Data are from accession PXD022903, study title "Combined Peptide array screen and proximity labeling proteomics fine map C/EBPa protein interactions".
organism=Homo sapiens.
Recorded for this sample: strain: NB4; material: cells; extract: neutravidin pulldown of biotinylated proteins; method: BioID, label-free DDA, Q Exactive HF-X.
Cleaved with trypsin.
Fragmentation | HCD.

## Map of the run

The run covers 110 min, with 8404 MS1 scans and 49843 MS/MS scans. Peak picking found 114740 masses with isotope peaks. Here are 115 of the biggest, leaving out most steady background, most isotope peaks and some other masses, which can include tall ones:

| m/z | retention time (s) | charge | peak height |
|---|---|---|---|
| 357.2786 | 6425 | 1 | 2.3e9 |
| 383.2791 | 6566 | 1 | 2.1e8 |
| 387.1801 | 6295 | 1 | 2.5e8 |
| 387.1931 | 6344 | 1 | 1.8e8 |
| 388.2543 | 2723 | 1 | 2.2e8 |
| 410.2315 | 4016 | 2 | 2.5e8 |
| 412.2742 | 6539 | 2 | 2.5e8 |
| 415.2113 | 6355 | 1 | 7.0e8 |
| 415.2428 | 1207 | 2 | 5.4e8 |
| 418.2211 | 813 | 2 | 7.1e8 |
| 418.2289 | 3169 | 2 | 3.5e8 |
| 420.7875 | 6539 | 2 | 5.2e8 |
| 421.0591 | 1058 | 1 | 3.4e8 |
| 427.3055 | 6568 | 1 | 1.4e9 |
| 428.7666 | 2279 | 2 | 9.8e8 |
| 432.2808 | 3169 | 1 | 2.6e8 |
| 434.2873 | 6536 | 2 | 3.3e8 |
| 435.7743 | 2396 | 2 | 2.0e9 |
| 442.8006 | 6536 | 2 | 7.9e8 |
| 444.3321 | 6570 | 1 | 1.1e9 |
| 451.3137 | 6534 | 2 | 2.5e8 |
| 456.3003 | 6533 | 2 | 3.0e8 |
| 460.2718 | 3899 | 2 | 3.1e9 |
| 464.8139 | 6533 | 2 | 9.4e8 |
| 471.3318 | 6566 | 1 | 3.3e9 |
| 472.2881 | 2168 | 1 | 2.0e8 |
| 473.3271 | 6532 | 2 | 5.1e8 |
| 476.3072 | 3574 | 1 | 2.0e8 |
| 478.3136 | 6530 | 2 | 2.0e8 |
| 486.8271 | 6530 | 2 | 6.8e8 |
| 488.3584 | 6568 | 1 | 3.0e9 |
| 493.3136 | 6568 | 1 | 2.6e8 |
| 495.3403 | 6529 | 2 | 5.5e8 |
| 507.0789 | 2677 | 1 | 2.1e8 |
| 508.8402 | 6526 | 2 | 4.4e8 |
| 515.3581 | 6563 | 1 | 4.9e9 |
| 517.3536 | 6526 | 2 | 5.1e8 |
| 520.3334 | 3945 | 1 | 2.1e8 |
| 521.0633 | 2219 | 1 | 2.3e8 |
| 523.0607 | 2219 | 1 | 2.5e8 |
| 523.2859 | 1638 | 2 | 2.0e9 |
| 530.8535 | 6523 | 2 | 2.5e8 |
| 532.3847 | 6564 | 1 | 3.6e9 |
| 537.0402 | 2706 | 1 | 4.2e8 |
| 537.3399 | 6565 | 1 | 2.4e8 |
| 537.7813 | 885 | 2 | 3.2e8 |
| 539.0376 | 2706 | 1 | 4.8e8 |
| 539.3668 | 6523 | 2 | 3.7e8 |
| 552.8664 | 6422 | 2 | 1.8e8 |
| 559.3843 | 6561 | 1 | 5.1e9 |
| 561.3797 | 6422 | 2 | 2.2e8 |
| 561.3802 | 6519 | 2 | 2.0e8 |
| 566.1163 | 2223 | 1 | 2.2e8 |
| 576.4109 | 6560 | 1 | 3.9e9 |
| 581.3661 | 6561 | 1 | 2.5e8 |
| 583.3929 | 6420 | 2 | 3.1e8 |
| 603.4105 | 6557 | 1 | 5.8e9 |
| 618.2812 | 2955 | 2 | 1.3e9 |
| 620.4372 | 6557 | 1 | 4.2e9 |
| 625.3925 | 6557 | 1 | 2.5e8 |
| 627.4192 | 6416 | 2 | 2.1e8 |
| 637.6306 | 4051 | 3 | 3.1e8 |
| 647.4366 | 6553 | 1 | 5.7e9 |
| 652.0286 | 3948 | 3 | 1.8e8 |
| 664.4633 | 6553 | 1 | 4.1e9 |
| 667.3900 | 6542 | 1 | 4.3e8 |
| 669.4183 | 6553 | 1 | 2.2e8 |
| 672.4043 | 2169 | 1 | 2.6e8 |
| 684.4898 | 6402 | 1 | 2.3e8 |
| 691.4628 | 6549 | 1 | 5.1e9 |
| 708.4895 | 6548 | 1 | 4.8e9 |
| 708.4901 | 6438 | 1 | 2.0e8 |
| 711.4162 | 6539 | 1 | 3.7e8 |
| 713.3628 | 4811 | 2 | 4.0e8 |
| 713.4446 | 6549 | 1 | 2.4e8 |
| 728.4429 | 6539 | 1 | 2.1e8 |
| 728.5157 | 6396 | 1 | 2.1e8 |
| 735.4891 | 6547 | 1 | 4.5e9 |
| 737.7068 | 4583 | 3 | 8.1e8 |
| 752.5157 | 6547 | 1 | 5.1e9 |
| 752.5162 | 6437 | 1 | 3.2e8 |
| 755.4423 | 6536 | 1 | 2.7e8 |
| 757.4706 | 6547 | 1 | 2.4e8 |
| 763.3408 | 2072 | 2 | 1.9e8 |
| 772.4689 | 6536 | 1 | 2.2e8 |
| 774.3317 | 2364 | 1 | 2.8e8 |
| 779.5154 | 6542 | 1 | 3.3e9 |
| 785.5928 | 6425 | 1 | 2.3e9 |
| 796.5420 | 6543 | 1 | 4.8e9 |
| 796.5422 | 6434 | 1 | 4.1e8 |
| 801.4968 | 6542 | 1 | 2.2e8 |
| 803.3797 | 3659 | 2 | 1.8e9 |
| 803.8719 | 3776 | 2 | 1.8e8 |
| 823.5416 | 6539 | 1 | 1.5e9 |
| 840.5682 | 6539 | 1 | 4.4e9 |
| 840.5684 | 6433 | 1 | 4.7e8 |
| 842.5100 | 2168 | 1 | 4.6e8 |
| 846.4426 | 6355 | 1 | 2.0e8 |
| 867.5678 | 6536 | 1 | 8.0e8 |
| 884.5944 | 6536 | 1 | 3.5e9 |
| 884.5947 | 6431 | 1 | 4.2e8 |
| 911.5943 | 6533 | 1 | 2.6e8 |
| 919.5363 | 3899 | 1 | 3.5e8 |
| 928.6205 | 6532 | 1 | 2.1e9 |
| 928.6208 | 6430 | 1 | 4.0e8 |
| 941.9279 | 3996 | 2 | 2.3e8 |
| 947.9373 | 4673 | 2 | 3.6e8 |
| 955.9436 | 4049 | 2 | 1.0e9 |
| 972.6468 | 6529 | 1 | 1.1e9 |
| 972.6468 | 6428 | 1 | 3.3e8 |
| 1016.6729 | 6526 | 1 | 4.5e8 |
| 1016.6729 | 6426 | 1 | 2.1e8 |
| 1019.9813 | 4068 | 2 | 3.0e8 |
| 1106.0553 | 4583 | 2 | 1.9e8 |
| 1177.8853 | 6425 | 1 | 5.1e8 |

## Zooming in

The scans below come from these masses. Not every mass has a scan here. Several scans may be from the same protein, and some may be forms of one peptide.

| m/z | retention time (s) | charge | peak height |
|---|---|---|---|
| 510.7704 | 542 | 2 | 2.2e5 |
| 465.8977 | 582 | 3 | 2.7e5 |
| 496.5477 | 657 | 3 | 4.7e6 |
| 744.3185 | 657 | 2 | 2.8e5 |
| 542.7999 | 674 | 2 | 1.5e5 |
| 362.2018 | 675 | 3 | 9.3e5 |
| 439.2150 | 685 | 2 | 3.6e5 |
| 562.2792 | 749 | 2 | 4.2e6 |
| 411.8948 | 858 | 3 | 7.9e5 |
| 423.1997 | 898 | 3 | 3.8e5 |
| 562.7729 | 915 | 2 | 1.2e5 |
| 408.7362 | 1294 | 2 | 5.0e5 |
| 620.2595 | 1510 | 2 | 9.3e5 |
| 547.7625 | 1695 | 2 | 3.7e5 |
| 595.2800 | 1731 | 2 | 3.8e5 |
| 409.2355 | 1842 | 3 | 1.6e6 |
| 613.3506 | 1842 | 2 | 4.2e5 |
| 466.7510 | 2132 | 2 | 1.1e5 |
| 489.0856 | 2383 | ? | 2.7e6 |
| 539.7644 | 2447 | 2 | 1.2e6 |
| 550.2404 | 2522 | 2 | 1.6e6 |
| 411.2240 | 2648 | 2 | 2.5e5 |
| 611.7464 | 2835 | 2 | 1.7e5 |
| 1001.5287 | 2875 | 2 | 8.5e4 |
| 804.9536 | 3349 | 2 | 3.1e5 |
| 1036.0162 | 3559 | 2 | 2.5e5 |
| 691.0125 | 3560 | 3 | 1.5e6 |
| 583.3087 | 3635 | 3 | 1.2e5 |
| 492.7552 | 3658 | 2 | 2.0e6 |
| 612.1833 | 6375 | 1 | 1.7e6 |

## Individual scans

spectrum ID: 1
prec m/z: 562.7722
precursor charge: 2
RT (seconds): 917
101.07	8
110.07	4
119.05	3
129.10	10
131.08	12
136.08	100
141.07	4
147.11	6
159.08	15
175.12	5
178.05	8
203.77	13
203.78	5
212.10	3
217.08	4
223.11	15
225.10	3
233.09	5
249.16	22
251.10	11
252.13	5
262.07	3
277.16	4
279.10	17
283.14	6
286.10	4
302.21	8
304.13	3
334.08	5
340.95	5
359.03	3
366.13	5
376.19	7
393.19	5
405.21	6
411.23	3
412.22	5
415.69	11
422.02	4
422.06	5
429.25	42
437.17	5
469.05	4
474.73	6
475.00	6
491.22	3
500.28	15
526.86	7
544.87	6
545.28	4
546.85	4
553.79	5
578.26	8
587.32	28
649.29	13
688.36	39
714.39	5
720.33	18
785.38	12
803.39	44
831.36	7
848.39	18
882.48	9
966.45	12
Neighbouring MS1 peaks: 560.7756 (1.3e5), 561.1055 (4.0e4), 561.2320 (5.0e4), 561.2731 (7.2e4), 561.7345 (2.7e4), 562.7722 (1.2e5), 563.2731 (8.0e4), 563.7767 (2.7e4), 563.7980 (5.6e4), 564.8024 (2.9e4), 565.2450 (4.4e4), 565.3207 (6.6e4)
Annotation:
- 175.12: y1 +R
- 376.19: y3 +NS
- 491.22: y4 +N[+0.9840]
- 578.26: y5 +S
- 649.29: y6 +A
- 720.33: y7 +A
- 848.39: y8 +Q
- 277.16: b2 +YL
- 405.21: b3 +Q
- 831.36: y8-NH3
- 415.69: y8-H2O²⁺
- 249.16: a2
- 101.07: Imm-Q
- 136.08: Imm-Y
First choice: YLQAASN[+0.9840]NSR (almost certain, 98%)

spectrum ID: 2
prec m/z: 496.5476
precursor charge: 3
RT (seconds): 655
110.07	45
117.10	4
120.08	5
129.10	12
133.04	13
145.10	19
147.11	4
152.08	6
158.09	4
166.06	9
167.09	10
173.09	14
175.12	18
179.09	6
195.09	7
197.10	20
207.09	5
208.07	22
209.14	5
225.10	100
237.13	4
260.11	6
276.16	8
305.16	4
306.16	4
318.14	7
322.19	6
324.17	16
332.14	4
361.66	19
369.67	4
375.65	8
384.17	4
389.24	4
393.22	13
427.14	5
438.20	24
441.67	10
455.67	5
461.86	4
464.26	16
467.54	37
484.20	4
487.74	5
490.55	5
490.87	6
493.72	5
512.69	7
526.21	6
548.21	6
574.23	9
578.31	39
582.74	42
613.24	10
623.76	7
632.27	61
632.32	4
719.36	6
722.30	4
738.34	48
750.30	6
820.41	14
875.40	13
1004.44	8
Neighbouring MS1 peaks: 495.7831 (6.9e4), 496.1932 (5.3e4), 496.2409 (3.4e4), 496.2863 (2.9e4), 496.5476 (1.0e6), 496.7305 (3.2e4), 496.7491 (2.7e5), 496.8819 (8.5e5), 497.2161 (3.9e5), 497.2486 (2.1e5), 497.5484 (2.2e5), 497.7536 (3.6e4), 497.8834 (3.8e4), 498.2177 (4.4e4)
Annotation:
- 175.12: y1 +R
- 322.19: y2 +F
- 393.22: y3 +A
- 464.26: y4 +A
- 578.31: y5 +N
- 738.34: y6 +C[+57.0215]
- 369.67: y6²⁺
- 875.40: y7 +H
- 438.20: y7²⁺
- 1004.44: y8 +E
- 582.74: y9²⁺ +C[+57.0215]
- 632.27: y10²⁺ +V
- 467.54: y11³⁺ +H
- 225.10: b2 +SH
- 324.17: b3 +V
- 484.20: b4 +C[+57.0215]
- 613.24: b5 +E
- 750.30: b6 +H
- 375.65: b6²⁺
- 455.67: b7²⁺ +C[+57.0215]
- 512.69: b8²⁺ +N
- 548.21: b9²⁺ +A
- 158.09: y1-NH3
- 305.16: y2-NH3
- 493.72: y8-H2O²⁺
- 574.23: y9-NH3²⁺
- 623.76: y10-NH3²⁺
- 207.09: b2-H2O
- 306.16: b3-H2O
- 197.10: a2
- 722.30: a6
- 490.55: precursor-H2O³⁺
- 490.87: precursor-NH3³⁺
- 209.14: internal HV-CO
- 237.13: internal HV
- 260.11: internal VC[+57.0215]
- 427.14: internal C[+57.0215]EH
- 526.21: internal HVC[+57.0215]E
- 110.07: Imm-H
- 120.08: Imm-F
- 133.04: Imm-C(cam)
First choice: SHVC[+57.0215]EHC[+57.0215]NAAFR (almost certain, 99%)

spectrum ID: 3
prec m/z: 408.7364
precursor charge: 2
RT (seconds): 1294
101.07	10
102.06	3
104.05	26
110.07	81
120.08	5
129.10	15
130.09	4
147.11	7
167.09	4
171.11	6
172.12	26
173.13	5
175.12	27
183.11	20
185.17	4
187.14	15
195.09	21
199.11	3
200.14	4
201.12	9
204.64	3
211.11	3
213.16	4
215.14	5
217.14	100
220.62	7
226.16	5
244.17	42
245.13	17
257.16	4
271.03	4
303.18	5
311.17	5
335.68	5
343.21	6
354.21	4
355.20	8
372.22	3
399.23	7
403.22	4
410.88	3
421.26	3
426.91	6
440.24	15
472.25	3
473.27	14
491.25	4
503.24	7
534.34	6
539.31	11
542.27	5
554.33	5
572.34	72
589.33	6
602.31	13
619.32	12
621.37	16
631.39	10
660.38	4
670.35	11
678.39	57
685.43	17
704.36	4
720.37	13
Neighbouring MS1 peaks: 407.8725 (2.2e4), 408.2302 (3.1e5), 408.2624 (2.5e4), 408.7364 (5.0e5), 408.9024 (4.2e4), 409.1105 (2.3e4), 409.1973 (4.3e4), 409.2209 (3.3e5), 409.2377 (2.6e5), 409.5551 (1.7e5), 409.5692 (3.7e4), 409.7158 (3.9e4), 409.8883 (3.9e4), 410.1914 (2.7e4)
Annotation:
- 147.11: y1 +K
- 244.17: y2 +P
- 372.22: y3 +Q
- 473.27: y4 +T
- 572.34: y5 +V
- 685.43: y6 +I
- 245.13: b2 +MI
- 129.10: y1-H2O
- 130.09: y1-NH3
- 226.16: y2-H2O
- 354.21: y3-H2O
- 355.20: y3-NH3
- 554.33: y5-H2O
- 217.14: a2
- 101.07: Imm-Q
- 104.05: Imm-M
First choice: MIVTQPK (almost certain, 99%)

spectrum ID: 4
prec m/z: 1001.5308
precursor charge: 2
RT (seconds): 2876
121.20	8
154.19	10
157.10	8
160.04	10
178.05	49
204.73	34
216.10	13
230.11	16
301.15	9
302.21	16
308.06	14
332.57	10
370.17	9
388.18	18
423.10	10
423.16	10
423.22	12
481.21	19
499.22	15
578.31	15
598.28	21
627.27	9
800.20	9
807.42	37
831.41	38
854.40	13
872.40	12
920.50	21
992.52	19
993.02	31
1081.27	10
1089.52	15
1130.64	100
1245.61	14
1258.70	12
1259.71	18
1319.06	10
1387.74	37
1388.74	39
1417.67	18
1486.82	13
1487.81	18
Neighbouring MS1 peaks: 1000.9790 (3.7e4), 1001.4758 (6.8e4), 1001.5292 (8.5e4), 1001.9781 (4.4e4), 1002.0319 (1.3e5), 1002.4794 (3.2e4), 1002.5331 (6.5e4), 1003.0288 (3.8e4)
Annotation:
- 578.31: y6
- 807.42: y8 +TQ
- 920.50: y9 +I
- 1130.64: y11 +PI
- 1258.70: y12 +Q
- 1387.74: y13 +E
- 1486.82: y14 +V
- 230.11: b2 +QT
- 301.15: b3 +A
- 388.18: b4 +S
- 872.40: b8
- 370.17: b4-H2O
- 499.22: b5-NH3
- 598.28: b6-NH3
- 854.40: b8-H2O
- 992.52: precursor-H2O²⁺
- 993.02: precursor-NH3²⁺
- 216.10: internal SQ
- 1259.71: y12 iso1
- 1388.74: y13 iso1
First choice: QTASQVEQPIITQGSSVTK (almost certain, 99%)

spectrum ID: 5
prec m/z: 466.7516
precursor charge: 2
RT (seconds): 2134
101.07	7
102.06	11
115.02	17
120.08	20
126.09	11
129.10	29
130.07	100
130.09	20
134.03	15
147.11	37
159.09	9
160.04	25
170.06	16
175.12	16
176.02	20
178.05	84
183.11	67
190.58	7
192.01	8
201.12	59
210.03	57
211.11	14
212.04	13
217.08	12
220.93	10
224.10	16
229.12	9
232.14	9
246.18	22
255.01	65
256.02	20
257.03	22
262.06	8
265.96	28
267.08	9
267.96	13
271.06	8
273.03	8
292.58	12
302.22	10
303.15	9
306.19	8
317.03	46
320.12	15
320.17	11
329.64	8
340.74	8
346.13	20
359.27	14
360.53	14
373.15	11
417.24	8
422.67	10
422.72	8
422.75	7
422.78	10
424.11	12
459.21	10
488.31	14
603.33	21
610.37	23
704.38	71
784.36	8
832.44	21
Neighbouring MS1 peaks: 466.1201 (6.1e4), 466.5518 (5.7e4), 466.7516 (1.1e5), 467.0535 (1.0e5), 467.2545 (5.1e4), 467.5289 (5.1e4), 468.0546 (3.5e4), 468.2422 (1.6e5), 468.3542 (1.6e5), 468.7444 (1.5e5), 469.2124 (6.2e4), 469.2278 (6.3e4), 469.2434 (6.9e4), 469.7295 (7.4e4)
Annotation:
- 147.11: y1 +K
- 246.18: y2 +V
- 359.27: y3 +I
- 488.31: y4 +E
- 603.33: y5 +D
- 704.38: y6 +T
- 229.12: b2 +EV
- 129.10: y1-H2O
- 130.09: y1-NH3
- 211.11: b2-H2O
- 102.06: a1
- 201.12: a2
- 346.13: internal TDE
- 459.21: internal TDEI
First choice: EVTDEIVK (almost certain, 99%)

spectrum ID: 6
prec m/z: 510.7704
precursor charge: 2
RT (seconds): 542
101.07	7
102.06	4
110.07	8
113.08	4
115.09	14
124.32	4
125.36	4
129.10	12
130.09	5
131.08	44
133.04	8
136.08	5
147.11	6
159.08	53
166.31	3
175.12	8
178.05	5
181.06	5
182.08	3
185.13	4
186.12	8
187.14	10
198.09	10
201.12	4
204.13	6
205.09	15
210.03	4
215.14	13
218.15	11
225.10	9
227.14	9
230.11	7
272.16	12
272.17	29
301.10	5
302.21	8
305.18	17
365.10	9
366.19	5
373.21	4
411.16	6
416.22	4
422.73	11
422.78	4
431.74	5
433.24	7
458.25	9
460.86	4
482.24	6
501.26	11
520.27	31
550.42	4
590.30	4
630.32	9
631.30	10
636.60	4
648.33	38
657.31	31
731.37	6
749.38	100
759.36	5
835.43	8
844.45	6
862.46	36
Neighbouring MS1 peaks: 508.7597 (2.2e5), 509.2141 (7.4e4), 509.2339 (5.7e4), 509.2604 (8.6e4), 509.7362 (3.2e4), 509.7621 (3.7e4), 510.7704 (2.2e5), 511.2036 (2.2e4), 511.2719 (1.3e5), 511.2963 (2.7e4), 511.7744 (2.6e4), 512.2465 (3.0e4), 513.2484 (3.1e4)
Annotation:
- 147.11: y1 +K
- 218.15: y2 +A
- 305.18: y3 +S
- 433.24: y4 +Q
- 520.27: y5 +S
- 648.33: y6 +Q
- 749.38: y7 +T
- 862.46: y8 +L
- 431.74: y8²⁺
- 159.08: b2 +SA
- 272.16: b3 +L
- 373.21: b4 +T
- 129.10: y1-H2O
- 130.09: y1-NH3
- 201.12: y2-NH3
- 416.22: y4-NH3
- 630.32: y6-H2O
- 631.30: y6-NH3
- 731.37: y7-H2O
- 366.19: y7-H2O²⁺
- 844.45: y8-H2O
- 422.73: y8-H2O²⁺
- 458.25: y9-H2O²⁺
- 131.08: a2
- 185.13: internal AL
- 187.14: internal LT-CO
- 215.14: internal LT
- 230.11: internal TQ
- 101.07: Imm-Q
First choice: SALTQSQSAK (almost certain, 99%)

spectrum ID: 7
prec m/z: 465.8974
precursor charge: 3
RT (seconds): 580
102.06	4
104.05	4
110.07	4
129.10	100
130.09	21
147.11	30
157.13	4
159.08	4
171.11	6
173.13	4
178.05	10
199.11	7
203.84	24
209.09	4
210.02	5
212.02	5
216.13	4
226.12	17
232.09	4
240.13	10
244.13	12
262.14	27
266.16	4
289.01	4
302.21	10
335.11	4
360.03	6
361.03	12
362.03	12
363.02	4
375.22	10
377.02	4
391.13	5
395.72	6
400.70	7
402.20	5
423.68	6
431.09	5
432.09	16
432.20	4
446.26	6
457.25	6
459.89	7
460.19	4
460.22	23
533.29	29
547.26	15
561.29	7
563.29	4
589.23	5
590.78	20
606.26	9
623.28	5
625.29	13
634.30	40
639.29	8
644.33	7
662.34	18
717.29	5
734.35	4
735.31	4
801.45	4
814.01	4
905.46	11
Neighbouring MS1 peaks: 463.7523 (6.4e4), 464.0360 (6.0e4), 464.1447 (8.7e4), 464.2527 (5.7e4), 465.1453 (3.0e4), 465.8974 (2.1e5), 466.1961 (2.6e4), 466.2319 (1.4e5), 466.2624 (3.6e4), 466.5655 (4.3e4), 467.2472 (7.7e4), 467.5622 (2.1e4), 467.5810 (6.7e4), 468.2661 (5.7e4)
Annotation:
- 147.11: y1 +K
- 262.14: y2 +D
- 375.22: y3 +L
- 446.26: y4 +A
- 533.29: y5 +S
- 662.34: y6 +E
- 395.72: y7²⁺ +K
- 905.46: y8 +D
- 547.26: y10²⁺ +GM
- 590.78: y11²⁺ +S
- 634.30: y12²⁺ +S
- 216.13: b2 +KS
- 606.26: b6
- 734.35: b7 +K
- 432.20: b8²⁺ +E
- 625.29: b12²⁺
- 129.10: y1-H2O
- 130.09: y1-NH3
- 244.13: y2-H2O
- 644.33: y6-H2O
- 199.11: b2-NH3
- 589.23: b6-NH3
- 423.68: b8-NH3²⁺
- 459.89: precursor-H2O³⁺
- 460.22: precursor-NH3³⁺
- 159.08: internal SA
- 232.09: internal SSG
- 391.13: internal SGMD
- 102.06: Imm-E
- 104.05: Imm-M
First choice: KSSGMDKESALDK (almost certain, 99%)

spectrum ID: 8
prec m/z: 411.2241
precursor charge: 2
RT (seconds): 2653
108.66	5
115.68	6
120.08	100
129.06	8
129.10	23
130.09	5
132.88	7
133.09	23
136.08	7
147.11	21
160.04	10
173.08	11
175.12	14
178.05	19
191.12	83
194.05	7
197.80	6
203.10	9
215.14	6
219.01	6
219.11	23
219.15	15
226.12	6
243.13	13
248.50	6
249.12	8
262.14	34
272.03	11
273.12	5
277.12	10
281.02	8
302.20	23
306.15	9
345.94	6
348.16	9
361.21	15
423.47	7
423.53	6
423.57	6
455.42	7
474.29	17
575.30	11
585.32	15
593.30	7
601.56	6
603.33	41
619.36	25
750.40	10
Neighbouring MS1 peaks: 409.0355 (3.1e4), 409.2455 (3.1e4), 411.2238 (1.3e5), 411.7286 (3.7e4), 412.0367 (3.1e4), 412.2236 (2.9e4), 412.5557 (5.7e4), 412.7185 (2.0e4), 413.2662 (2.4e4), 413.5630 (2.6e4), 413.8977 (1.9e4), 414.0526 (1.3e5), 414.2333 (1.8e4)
Annotation:
- 147.11: y1 +K
- 262.14: y2 +D
- 361.21: y3 +V
- 474.29: y4 +L
- 603.33: y5 +E
- 750.40: y6 +F
- 219.11: b2 +AF
- 348.16: b3 +E
- 129.10: y1-H2O
- 130.09: y1-NH3
- 585.32: y5-H2O
- 191.12: a2
- 215.14: internal EL-CO
- 243.13: internal EL
- 249.12: internal FE-CO
- 277.12: internal FE
- 120.08: Imm-F
First choice: AFELVDK (almost certain, 99%)

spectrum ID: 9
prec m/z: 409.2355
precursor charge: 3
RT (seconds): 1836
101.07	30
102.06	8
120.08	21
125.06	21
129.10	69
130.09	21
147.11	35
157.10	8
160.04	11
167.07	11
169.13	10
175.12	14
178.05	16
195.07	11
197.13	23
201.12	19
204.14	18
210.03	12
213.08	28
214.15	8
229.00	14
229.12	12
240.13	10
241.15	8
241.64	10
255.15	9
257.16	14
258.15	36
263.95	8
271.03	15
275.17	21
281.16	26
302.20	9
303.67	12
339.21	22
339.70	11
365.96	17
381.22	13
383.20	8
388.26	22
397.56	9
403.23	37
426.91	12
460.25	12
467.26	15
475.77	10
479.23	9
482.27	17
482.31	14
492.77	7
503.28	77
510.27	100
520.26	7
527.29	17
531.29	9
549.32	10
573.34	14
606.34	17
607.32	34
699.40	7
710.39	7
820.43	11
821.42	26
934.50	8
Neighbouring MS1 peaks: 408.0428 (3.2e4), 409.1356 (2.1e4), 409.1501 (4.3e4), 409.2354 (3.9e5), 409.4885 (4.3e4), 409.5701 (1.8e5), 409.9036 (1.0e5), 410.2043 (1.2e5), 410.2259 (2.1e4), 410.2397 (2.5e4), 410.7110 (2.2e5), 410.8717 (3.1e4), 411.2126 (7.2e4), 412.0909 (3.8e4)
Annotation:
- 147.11: y1 +K
- 275.17: y2 +Q
- 388.26: y3 +L
- 503.28: y4 +D
- 699.40: y6 +PV
- 492.77: y8²⁺ +RE
- 549.32: y9²⁺ +I
- 527.29: b4
- 129.10: y1-H2O
- 130.09: y1-NH3
- 257.16: y2-H2O
- 258.15: y2-NH3
- 381.22: b3-NH3
- 510.27: b4-NH3
- 255.15: b4-H2O²⁺
- 606.34: b5-H2O
- 607.32: b5-NH3
- 303.67: b5-H2O²⁺
- 820.43: b7-H2O
- 821.42: b7-NH3
- 934.50: b8-NH3
- 467.26: b8-H2O²⁺
- 531.29: b9-H2O²⁺
- 101.07: a1
- 214.15: a2
- 403.23: precursor-H2O³⁺
- 169.13: internal PV-CO
- 197.13: internal PV
- 201.12: internal DL-CO
- 229.12: internal DL
- 383.20: internal REP
- 482.27: internal REPV
- 102.06: Imm-E
First choice: QIREPVDLQK (almost certain, 99%)

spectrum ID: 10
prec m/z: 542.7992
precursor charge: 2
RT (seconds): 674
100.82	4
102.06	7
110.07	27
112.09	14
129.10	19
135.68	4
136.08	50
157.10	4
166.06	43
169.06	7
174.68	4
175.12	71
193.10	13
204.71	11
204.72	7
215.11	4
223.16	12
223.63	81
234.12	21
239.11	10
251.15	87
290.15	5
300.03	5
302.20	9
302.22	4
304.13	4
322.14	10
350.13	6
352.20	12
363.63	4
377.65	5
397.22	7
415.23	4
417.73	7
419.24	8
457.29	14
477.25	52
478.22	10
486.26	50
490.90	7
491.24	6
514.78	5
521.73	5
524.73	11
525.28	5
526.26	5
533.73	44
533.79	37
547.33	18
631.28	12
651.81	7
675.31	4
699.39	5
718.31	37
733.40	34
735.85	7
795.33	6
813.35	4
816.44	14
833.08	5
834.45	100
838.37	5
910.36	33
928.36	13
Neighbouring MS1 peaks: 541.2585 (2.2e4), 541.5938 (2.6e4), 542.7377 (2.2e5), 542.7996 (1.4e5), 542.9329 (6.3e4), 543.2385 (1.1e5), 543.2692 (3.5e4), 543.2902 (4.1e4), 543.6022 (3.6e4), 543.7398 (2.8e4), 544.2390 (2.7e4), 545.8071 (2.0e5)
Annotation:
- 175.12: y1 +R
- 419.24: y3 +PF
- 547.33: y4 +K
- 733.40: y6 +GE
- 834.45: y7 +T
- 417.73: y7²⁺
- 486.26: y8²⁺ +H
- 251.15: b2 +IH
- 352.20: b3 +T
- 816.44: y7-H2O
- 477.25: y8-H2O²⁺
- 223.16: a2
- 533.79: precursor-H2O²⁺
- 239.11: internal HT
- 102.06: Imm-E
- 110.07: Imm-H
- 112.09: Imm-R-NH3
First choice: IHTGEKPFR (highly likely, 95%)

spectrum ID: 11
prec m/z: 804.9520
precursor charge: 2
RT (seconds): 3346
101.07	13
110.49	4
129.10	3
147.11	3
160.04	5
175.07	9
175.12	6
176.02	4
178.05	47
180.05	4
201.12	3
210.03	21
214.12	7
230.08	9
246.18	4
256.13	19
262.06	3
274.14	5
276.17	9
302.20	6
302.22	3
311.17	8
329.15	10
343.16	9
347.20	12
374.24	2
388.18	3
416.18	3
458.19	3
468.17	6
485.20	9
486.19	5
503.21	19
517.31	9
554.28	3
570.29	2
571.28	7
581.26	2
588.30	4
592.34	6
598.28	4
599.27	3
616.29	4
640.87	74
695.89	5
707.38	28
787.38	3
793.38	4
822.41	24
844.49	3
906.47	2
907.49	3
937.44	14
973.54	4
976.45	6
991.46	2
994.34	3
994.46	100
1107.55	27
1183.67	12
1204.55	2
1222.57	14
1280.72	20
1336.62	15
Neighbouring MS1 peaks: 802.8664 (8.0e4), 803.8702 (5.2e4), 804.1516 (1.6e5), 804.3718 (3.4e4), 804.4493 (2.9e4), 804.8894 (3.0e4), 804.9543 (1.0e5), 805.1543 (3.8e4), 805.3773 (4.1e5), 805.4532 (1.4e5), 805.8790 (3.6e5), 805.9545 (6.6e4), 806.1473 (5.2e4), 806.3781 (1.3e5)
Annotation:
- 147.11: y1 +K
- 246.18: y2 +V
- 374.24: y3 +Q
- 844.49: y7
- 973.54: y8 +E
- 1183.67: y10 +PL
- 592.34: y10²⁺
- 1280.72: y11 +P
- 640.87: y11²⁺
- 201.12: b2 +LS
- 129.10: y1-H2O
- 695.89: y12-H2O²⁺
- 311.17: b3-H2O
- 101.07: Imm-Q
First choice: LSQPPLEQTQLQVK (almost certain, 99%)

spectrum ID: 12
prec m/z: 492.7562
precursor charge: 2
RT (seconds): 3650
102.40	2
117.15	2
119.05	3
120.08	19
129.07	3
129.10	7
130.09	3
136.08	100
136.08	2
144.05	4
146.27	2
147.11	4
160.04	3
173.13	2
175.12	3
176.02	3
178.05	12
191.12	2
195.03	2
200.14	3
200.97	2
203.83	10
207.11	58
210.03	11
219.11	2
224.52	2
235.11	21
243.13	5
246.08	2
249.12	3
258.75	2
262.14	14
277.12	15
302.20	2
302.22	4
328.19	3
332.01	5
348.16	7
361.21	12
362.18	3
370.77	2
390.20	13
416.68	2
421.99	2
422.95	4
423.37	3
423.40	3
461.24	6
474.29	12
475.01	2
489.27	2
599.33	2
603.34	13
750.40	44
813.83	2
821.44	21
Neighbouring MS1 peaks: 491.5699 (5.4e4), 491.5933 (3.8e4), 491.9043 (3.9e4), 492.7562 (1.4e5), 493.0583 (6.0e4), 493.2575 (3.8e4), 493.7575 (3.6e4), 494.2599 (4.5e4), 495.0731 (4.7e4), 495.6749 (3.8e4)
Against scan 8, the neutral mass is about 163.06 Da heavier. Shared peaks include scan 8's y1, y2, y3, y4, y5 and y6.
Annotation:
- 147.11: y1 +K
- 262.14: y2 +D
- 361.21: y3 +V
- 474.29: y4 +L
- 603.34: y5 +E
- 750.40: y6 +F
- 821.44: y7 +A
- 235.11: b2 +YA
- 129.10: y1-H2O
- 130.09: y1-NH3
- 207.11: a2
- 191.12: internal AF-CO
- 219.11: internal AF
- 243.13: internal EL
- 249.12: internal FE-CO
- 277.12: internal FE
- 328.19: internal LVD
- 348.16: internal AFE
- 390.20: internal FEL
- 461.24: internal AFEL
- 489.27: internal FELV
- 120.08: Imm-F
- 136.08: Imm-Y
First choice: YAFELVDK (almost certain, 99%)

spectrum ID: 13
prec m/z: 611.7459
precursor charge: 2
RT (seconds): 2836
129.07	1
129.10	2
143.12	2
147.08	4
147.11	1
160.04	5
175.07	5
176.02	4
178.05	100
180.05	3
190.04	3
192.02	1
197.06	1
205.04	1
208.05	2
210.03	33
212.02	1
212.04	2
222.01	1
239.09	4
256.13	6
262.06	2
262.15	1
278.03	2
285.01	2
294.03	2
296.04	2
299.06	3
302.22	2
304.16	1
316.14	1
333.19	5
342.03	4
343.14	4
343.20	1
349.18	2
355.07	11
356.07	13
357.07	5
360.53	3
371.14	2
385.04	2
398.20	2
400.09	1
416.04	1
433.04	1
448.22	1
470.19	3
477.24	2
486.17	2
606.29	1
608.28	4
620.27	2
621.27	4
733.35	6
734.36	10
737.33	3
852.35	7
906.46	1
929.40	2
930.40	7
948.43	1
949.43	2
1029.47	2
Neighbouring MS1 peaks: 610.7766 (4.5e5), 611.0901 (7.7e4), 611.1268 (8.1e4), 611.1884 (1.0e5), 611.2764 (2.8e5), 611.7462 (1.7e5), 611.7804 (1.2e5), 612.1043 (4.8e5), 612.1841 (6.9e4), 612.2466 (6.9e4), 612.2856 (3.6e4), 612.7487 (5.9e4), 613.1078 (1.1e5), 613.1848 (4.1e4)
Annotation:
- 262.15: y2 +SR
- 349.18: y3 +S
- 477.24: y4 +Q
- 608.28: y5 +M
- 737.33: y6 +E
- 852.35: y7 +D
- 371.14: b4
- 486.17: b5 +D
- 343.14: a4
First choice: C[+39.9949]GGIDEMQSSR (less likely, 35%)

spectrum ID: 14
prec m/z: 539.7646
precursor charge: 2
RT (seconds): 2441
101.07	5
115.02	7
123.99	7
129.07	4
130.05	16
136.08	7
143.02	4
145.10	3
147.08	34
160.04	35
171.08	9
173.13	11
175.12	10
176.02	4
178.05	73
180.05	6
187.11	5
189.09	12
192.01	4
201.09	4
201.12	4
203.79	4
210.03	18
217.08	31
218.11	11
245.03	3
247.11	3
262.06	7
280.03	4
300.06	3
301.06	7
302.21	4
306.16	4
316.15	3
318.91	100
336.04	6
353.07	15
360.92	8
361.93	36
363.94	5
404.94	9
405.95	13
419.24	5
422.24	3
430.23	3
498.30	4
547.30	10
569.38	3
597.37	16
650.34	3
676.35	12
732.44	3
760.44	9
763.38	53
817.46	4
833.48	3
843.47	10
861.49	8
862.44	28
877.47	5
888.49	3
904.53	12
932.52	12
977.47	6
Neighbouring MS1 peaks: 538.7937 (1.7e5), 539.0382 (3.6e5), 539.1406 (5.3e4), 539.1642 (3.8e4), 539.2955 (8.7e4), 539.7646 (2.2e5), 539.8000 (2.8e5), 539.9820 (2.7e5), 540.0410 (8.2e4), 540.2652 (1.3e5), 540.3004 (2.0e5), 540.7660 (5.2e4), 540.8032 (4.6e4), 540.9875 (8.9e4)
Annotation:
- 175.12: y1 +R
- 306.16: y2 +M
- 419.24: y3 +L
- 547.30: y4 +Q
- 676.35: y5 +E
- 763.38: y6 +S
- 862.44: y7 +V
- 977.47: y8 +D
- 217.08: b2 +TD
- 316.15: b3 +V
- 189.09: a2
- 101.07: Imm-Q
First choice: TDVSEQLMR (almost certain, 99%)

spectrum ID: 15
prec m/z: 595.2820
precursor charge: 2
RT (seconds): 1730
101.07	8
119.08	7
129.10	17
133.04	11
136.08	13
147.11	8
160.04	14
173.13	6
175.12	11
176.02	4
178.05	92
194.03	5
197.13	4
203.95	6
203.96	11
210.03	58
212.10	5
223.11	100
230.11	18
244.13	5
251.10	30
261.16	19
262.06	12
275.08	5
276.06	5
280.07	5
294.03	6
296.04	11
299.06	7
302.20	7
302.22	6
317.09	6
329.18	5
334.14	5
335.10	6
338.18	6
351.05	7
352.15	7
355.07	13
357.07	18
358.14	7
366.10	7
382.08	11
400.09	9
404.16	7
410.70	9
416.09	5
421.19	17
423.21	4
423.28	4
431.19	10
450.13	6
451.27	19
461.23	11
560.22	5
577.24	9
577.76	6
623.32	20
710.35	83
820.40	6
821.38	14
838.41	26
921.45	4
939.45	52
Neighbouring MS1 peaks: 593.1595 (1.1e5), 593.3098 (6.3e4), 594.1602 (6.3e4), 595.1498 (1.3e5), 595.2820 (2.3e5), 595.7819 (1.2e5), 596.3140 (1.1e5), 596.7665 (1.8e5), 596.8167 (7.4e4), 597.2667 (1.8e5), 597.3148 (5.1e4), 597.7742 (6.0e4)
Annotation:
- 175.12: y1 +R
- 338.18: y2 +Y
- 451.27: y3 +L
- 623.32: y5 +GD
- 710.35: y6 +S
- 838.41: y7 +Q
- 939.45: y8 +T
- 251.10: b2 +SY
- 352.15: b3 +T
- 820.40: y7-H2O
- 821.38: y7-NH3
- 410.70: y7-H2O²⁺
- 921.45: y8-H2O
- 461.23: y8-H2O²⁺
- 334.14: b3-H2O
- 223.11: a2
- 212.10: internal TQ-H2O
- 230.11: internal TQ
- 101.07: Imm-Q
- 136.08: Imm-Y
First choice: SYTQSGDLYR (highly likely, 90%)

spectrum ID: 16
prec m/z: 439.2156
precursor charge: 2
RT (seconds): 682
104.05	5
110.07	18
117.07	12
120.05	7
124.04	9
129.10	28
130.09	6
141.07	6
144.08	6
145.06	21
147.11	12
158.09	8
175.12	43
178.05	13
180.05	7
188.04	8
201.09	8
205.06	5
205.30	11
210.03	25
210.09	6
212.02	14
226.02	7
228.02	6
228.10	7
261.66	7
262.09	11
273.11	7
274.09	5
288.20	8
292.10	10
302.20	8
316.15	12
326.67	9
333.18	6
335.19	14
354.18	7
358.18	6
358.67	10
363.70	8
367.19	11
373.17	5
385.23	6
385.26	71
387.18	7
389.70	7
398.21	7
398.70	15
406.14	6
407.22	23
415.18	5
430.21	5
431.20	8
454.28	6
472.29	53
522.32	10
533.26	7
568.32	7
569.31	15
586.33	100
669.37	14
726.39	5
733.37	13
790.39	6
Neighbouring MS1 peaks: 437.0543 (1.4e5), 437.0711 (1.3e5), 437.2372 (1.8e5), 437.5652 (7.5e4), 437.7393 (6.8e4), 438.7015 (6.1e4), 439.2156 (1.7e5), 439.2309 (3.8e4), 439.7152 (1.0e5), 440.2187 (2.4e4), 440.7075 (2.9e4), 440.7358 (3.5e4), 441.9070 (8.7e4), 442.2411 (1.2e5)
Annotation:
- 175.12: y1 +R
- 288.20: y2 +L
- 385.26: y3 +P
- 472.29: y4 +S
- 586.33: y5 +N
- 733.37: y6 +M[+15.9949]
- 367.19: y6²⁺
- 790.39: y7 +G
- 145.06: b2 +SG
- 292.10: b3 +M[+15.9949]
- 406.14: b4 +N
- 158.09: y1-NH3
- 454.28: y4-H2O
- 568.32: y5-H2O
- 569.31: y5-NH3
- 669.37: y6-CH4SO
- 335.19: y6-CH4SO²⁺
- 358.18: y6-H2O²⁺
- 358.67: y6-NH3²⁺
- 726.39: y7-CH4SO
- 387.18: y7-NH3²⁺
- 228.10: b3-CH4SO
- 274.09: b3-H2O
- 117.07: a2
- 407.22: precursor-CH4SO²⁺
- 430.21: precursor-H2O²⁺
- 205.06: internal GM[+15.9949]
- 262.09: internal M[+15.9949]N
- 104.05: Imm-M
First choice: SGM[+15.9949]NSPLR (almost certain, 99%)

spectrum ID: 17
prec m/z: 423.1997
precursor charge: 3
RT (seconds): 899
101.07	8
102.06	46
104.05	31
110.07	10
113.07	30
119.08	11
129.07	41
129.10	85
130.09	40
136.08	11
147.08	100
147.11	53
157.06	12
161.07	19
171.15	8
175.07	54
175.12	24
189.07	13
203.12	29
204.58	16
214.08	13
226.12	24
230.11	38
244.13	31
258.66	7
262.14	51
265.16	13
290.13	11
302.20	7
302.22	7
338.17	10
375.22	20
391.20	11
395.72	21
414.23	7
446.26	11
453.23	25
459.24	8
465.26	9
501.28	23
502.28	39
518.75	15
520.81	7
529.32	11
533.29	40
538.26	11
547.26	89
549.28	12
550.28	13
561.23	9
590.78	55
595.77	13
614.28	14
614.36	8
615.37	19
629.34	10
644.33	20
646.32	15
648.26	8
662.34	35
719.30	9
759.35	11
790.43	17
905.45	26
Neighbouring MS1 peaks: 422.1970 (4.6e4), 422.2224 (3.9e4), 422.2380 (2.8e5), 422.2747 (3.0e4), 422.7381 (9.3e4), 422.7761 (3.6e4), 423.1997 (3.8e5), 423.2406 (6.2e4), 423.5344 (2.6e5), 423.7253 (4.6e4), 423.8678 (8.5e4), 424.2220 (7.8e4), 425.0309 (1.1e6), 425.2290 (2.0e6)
Relative to scan 7, this peptide measures about 128.09 Da lighter. Recurring here: scan 7's y3, y4, y5, y6, y7²⁺, y8, y10²⁺ and y11²⁺.
Annotation:
- 147.11: y1 +K
- 262.14: y2 +D
- 375.22: y3 +L
- 446.26: y4 +A
- 533.29: y5 +S
- 662.34: y6 +E
- 790.43: y7 +K
- 395.72: y7²⁺
- 905.45: y8 +D
- 453.23: y8²⁺
- 518.75: y9²⁺ +M
- 547.26: y10²⁺ +G
- 590.78: y11²⁺ +S
- 175.07: b2 +SS
- 129.10: y1-H2O
- 130.09: y1-NH3
- 244.13: y2-H2O
- 644.33: y6-H2O
- 538.26: y10-H2O²⁺
- 157.06: b2-H2O
- 214.08: b3-H2O
- 147.08: a2
- 161.07: internal GM-CO
- 189.07: internal GM
- 102.06: Imm-E
- 104.05: Imm-M
First choice: SSGMDKESALDK (almost certain, 99%)

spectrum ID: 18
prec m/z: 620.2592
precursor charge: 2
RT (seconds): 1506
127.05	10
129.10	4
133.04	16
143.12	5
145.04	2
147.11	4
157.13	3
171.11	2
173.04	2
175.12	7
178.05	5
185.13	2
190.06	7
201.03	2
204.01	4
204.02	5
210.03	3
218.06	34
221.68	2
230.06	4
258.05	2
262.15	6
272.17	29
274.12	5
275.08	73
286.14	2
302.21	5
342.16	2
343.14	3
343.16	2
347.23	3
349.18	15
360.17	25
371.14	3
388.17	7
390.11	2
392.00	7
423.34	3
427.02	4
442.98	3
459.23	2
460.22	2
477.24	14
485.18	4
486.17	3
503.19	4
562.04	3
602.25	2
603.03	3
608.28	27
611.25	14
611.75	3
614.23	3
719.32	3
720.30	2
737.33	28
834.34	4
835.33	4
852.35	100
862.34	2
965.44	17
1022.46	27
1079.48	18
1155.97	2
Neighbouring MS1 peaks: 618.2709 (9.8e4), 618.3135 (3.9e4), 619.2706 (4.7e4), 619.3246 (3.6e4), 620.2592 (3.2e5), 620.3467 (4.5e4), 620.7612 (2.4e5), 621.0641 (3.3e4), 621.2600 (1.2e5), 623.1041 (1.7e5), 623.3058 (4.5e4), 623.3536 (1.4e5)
Annotation:
- 175.12: y1 +R
- 262.15: y2 +S
- 349.18: y3 +S
- 477.24: y4 +Q
- 608.28: y5 +M
- 737.33: y6 +E
- 852.35: y7 +D
- 965.44: y8 +I
- 1022.46: y9 +G
- 1079.48: y10 +G
- 218.06: b2 +C[+57.0215]G
- 275.08: b3 +G
- 388.17: b4 +I
- 503.19: b5 +D
- 459.23: y4-H2O
- 460.22: y4-NH3
- 719.32: y6-H2O
- 720.30: y6-NH3
- 834.34: y7-H2O
- 835.33: y7-NH3
- 485.18: b5-H2O
- 614.23: b6-H2O
- 133.04: a1
- 190.06: a2
- 360.17: a4
- 611.25: precursor-H2O²⁺
- 611.75: precursor-NH3²⁺
- 143.12: internal GI-CO
- 171.11: internal GI
- 286.14: internal GID
- 343.16: internal GGID
First choice: C[+57.0215]GGIDEMQSSR (almost certain, 99%)

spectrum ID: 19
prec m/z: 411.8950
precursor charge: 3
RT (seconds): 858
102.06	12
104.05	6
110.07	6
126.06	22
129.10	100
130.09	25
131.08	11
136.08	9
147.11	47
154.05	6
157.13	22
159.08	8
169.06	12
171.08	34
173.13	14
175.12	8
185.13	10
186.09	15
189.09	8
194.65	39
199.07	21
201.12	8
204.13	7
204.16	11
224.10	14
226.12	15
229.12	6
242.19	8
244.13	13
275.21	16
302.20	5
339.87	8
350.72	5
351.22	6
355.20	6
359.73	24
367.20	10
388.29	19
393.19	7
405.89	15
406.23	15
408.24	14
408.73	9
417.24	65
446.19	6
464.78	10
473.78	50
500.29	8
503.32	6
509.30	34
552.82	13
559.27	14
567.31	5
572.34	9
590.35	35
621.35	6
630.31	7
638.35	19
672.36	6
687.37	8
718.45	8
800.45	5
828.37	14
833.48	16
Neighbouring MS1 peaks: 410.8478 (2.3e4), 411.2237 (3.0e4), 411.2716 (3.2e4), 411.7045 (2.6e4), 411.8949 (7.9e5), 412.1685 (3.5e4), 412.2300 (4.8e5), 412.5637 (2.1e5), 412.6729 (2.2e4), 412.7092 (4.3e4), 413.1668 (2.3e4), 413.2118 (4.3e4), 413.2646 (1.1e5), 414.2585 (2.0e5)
Annotation:
- 147.11: y1 +K
- 275.21: y2 +K
- 388.29: y3 +L
- 194.65: y3²⁺
- 503.32: y4 +D
- 590.35: y5 +S
- 718.45: y6 +K
- 359.73: y6²⁺
- 833.48: y7 +D
- 417.24: y7²⁺
- 473.78: y8²⁺ +L
- 509.30: y9²⁺ +A
- 339.87: y9³⁺
- 552.82: y10²⁺ +S
- 129.10: y1-H2O
- 130.09: y1-NH3
- 572.34: y5-H2O
- 350.72: y6-H2O²⁺
- 351.22: y6-NH3²⁺
- 408.24: y7-H2O²⁺
- 408.73: y7-NH3²⁺
- 464.78: y8-H2O²⁺
- 500.29: y9-H2O²⁺
- 199.07: b2-H2O
- 828.37: b8-H2O
- 102.06: a1
- 189.09: a2
- 405.89: precursor-H2O³⁺
- 131.08: internal SA-CO
- 157.13: internal AL-CO
- 159.08: internal SA
- 185.13: internal AL
- 201.12: internal LD-CO
- 229.12: internal LD
- 242.19: internal LK
- 244.13: internal DK
- 446.19: internal DKSD
- 406.23: precursor-H2O³⁺ iso1
First choice: ESALDKSDLKK (almost certain, 99%)

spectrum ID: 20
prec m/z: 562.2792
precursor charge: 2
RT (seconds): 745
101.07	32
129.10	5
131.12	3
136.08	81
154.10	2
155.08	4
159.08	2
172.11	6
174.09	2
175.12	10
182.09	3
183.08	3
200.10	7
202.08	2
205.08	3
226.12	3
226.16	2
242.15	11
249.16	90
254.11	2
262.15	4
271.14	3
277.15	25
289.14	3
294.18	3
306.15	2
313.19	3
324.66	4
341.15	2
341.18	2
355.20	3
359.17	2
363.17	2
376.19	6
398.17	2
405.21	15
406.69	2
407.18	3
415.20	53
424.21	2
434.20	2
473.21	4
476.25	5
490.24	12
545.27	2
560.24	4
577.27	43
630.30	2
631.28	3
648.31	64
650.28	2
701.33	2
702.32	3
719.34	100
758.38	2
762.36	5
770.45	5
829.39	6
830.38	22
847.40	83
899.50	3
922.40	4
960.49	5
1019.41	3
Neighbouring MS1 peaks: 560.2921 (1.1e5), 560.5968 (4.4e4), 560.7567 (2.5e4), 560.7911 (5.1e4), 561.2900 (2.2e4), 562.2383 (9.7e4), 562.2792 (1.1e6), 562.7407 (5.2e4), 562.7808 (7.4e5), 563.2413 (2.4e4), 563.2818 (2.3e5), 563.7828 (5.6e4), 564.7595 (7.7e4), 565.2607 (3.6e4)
Against scan 1, this peptide measures about 0.99 Da lighter. Recurring here: that scan's b2, b3, y1 and y3. Moved by the same mass: that scan's y4 to 490.24, y5 to 577.27, y6 to 648.31, y7 to 719.34, y8 to 847.40.
Annotation:
- 175.12: y1 +R
- 262.15: y2 +S
- 376.19: y3 +N
- 490.24: y4 +N
- 577.27: y5 +S
- 289.14: y5²⁺
- 648.31: y6 +A
- 324.66: y6²⁺
- 719.34: y7 +A
- 847.40: y8 +Q
- 424.21: y8²⁺
- 960.49: y9 +L
- 277.15: b2 +YL
- 405.21: b3 +Q
- 476.25: b4 +A
- 359.17: y3-NH3
- 473.21: y4-NH3
- 560.24: y5-NH3
- 630.30: y6-H2O
- 631.28: y6-NH3
- 701.33: y7-H2O
- 702.32: y7-NH3
- 829.39: y8-H2O
- 830.38: y8-NH3
- 415.20: y8-H2O²⁺
- 249.16: a2
- 159.08: internal AS
- 172.11: internal QA-CO
- 174.09: internal SN-CO
- 200.10: internal QA
- 202.08: internal SN
- 242.15: internal LQ
- 271.14: internal QAA
- 313.19: internal LQA
- 101.07: Imm-Q
- 136.08: Imm-Y
First choice: YLQAASNNSR (almost certain, 99%)

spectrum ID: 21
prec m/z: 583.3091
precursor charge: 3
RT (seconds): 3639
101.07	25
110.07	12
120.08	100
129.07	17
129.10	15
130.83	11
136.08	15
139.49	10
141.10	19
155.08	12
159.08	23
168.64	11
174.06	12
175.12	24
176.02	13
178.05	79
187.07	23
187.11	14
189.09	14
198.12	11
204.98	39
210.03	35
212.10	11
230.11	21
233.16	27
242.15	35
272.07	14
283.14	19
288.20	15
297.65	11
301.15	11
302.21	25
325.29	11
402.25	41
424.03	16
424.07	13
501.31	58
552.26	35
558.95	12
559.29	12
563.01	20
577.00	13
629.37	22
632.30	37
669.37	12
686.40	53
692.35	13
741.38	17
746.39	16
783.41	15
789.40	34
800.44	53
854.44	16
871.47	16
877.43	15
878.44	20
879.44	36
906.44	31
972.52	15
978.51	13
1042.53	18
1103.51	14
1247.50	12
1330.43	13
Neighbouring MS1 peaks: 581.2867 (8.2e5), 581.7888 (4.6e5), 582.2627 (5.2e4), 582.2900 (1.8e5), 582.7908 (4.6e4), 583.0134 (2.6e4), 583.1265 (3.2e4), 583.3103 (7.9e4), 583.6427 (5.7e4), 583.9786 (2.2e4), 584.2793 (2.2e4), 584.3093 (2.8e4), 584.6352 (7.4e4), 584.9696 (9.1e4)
Annotation:
- 175.12: y1 +R
- 288.20: y2 +L
- 402.25: y3 +N
- 501.31: y4 +V
- 629.37: y5 +Q
- 686.40: y6 +G
- 800.44: y7 +N
- 871.47: y8 +A
- 972.52: y9 +T
- 129.07: b2 +AG
- 242.15: b3 +I
- 877.43: b9
- 669.37: y6-NH3
- 783.41: y7-NH3
- 854.44: y8-NH3
- 1042.53: y10-NH3
- 101.07: a2
- 283.14: internal ATQ-H2O
- 301.15: internal ATQ
- 120.08: Imm-F
First choice: AGIATQFSTANGQVNLR (almost certain, 99%)

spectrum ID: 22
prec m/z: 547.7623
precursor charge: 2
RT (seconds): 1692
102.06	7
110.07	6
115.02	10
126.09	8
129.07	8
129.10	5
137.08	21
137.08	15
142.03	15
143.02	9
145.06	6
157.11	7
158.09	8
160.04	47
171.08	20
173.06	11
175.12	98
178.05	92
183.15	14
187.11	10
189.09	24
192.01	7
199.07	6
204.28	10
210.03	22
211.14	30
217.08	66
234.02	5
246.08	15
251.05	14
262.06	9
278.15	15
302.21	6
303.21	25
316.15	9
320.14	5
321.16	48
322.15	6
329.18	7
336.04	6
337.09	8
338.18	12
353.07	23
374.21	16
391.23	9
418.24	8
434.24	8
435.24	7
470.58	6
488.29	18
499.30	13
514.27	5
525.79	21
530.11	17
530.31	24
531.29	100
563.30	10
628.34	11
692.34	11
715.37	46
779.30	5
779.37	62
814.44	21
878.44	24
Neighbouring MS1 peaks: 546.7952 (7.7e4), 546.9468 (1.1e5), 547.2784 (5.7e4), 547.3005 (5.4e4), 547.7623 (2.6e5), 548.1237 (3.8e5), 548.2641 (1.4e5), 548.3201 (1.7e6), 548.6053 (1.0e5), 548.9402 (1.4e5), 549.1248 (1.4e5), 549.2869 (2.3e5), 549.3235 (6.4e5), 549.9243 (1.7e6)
Relative to scan 14, this peptide measures about 16.00 Da heavier. Shared peaks include scan 14's b2, b3 and y1. Shifted by that mass: that scan's y2 to 322.15, y3 to 435.24, y4 to 563.30, y5 to 692.34, y6 to 779.37.
Annotation:
- 175.12: y1 +R
- 322.15: y2 +M[+15.9949]
- 435.24: y3 +L
- 563.30: y4 +Q
- 692.34: y5 +E
- 779.37: y6 +S
- 878.44: y7 +V
- 217.08: b2 +TD
- 316.15: b3 +V
- 157.11: y1-H2O
- 158.09: y1-NH3
- 499.30: y4-CH4SO
- 628.34: y5-CH4SO
- 715.37: y6-CH4SO
- 814.44: y7-CH4SO
- 199.07: b2-H2O
- 189.09: a2
- 102.06: Imm-E
First choice: TDVSEQLM[+15.9949]R (almost certain, 99%)

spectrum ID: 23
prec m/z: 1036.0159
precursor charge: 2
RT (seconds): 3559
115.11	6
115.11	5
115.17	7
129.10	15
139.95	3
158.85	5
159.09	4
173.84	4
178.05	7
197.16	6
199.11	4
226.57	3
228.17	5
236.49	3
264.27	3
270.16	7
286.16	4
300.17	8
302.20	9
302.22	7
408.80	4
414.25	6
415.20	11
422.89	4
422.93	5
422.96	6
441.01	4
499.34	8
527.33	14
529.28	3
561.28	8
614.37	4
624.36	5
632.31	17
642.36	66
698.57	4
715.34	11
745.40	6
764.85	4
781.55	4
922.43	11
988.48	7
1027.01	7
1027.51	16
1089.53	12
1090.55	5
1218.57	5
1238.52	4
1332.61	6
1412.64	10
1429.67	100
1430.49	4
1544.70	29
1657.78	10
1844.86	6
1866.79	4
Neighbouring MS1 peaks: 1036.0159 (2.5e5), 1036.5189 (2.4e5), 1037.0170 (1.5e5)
Annotation:
- 561.28: y5
- 632.31: y6 +A
- 745.40: y7 +I
- 988.48: y9 +NE
- 1089.53: y10 +T
- 1218.57: y11 +E
- 1332.61: y12 +N
- 1429.67: y13 +P
- 715.34: y13²⁺
- 1544.70: y14 +D
- 1657.78: y15 +L
- 922.43: y16²⁺ +W
- 228.17: b2 +KV
- 414.25: b3 +W
- 527.33: b4 +L
- 642.36: b5 +D
- 1412.64: y13-NH3
- 624.36: b5-H2O
- 499.34: a4
- 614.37: a5
- 1027.01: precursor-H2O²⁺
- 1027.51: precursor-NH3²⁺
- 286.16: internal VW
- 300.17: internal WL
- 415.20: internal WLD
- 159.09: Imm-W
First choice: KVWLDPNETNEIANANSR (almost certain, 99%)

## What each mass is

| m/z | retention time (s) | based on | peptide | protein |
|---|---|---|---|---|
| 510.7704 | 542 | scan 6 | SALTQSQSAK | EMSY |
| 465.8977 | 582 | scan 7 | KSSGMDKESALDK | ZNF148 |
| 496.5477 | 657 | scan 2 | SHVC[+57.0215]EHC[+57.0215]NAAFR | ZNF148 |
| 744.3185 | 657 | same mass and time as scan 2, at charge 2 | SHVC[+57.0215]EHC[+57.0215]NAAFR | ZNF148 |
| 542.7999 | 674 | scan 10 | IHTGEKPFR | ZNF148 (or a close relative) |
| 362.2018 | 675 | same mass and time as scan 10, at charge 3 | IHTGEKPFR | ZNF148 (or a close relative) |
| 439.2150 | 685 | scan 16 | SGM[+15.9949]NSPLR | ZNF148 |
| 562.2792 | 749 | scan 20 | YLQAASNNSR | ZNF148 |
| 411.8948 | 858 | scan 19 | ESALDKSDLKK | ZNF148 |
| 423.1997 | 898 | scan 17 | SSGMDKESALDK | ZNF148 |
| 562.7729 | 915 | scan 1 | YLQAASN[+0.9840]NSR | ZNF148 |
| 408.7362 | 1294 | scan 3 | MIVTQPK | EMSY |
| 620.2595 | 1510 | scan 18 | C[+57.0215]GGIDEMQSSR | ZNF148 |
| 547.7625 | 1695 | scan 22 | TDVSEQLM[+15.9949]R | ZNF148 |
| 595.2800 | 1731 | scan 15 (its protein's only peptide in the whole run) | SYTQSGDLYR | ZBTB3 (rests on one peptide) |
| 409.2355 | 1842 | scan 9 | QIREPVDLQK | ZNF148 |
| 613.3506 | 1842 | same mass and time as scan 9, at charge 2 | QIREPVDLQK | ZNF148 |
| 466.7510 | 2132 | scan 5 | EVTDEIVK | WARS1 |
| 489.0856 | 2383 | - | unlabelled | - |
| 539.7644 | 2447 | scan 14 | TDVSEQLMR | ZNF148 |
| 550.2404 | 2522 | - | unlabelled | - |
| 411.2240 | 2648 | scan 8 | AFELVDK | ZNF148 |
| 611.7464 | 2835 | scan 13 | C[+39.9949]GGIDEMQSSR (only a guess) | ZNF148, if the peptide is right |
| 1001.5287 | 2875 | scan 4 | QTASQVEQPIITQGSSVTK | EMSY |
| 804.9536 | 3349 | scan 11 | LSQPPLEQTQLQVK | EMSY |
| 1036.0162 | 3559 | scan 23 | KVWLDPNETNEIANANSR | RPL19 |
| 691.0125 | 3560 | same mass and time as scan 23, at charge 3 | KVWLDPNETNEIANANSR | RPL19 |
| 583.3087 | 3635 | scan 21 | AGIATQFSTANGQVNLR | ZNF148 |
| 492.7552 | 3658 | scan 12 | YAFELVDK | ZNF148 |
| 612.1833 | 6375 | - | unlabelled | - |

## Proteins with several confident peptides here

- Scans 1, 2, 7, 8, 9, 10, 12, 14, 16, 17, 18, 19, 20, 21 and 22: 13 peptides of Zinc finger protein 148 (ZNF148, Q9UQR1). These scans cover residues 14-24, 121-129, 133-142, 170-181, 220-228, 323-340, 425-432, 476-485, 661-668 and 742-758 of its 794 residues. 1 of the peptides could also come from a close relative. Scan 13 may belong here too.
- Scans 3, 4, 6 and 11: 4 peptides of BRCA2-interacting transcriptional repressor EMSY (EMSY, Q7Z589). These scans cover residues 633-639, 941-950, 954-967 and 1087-1105 of its 1322 residues.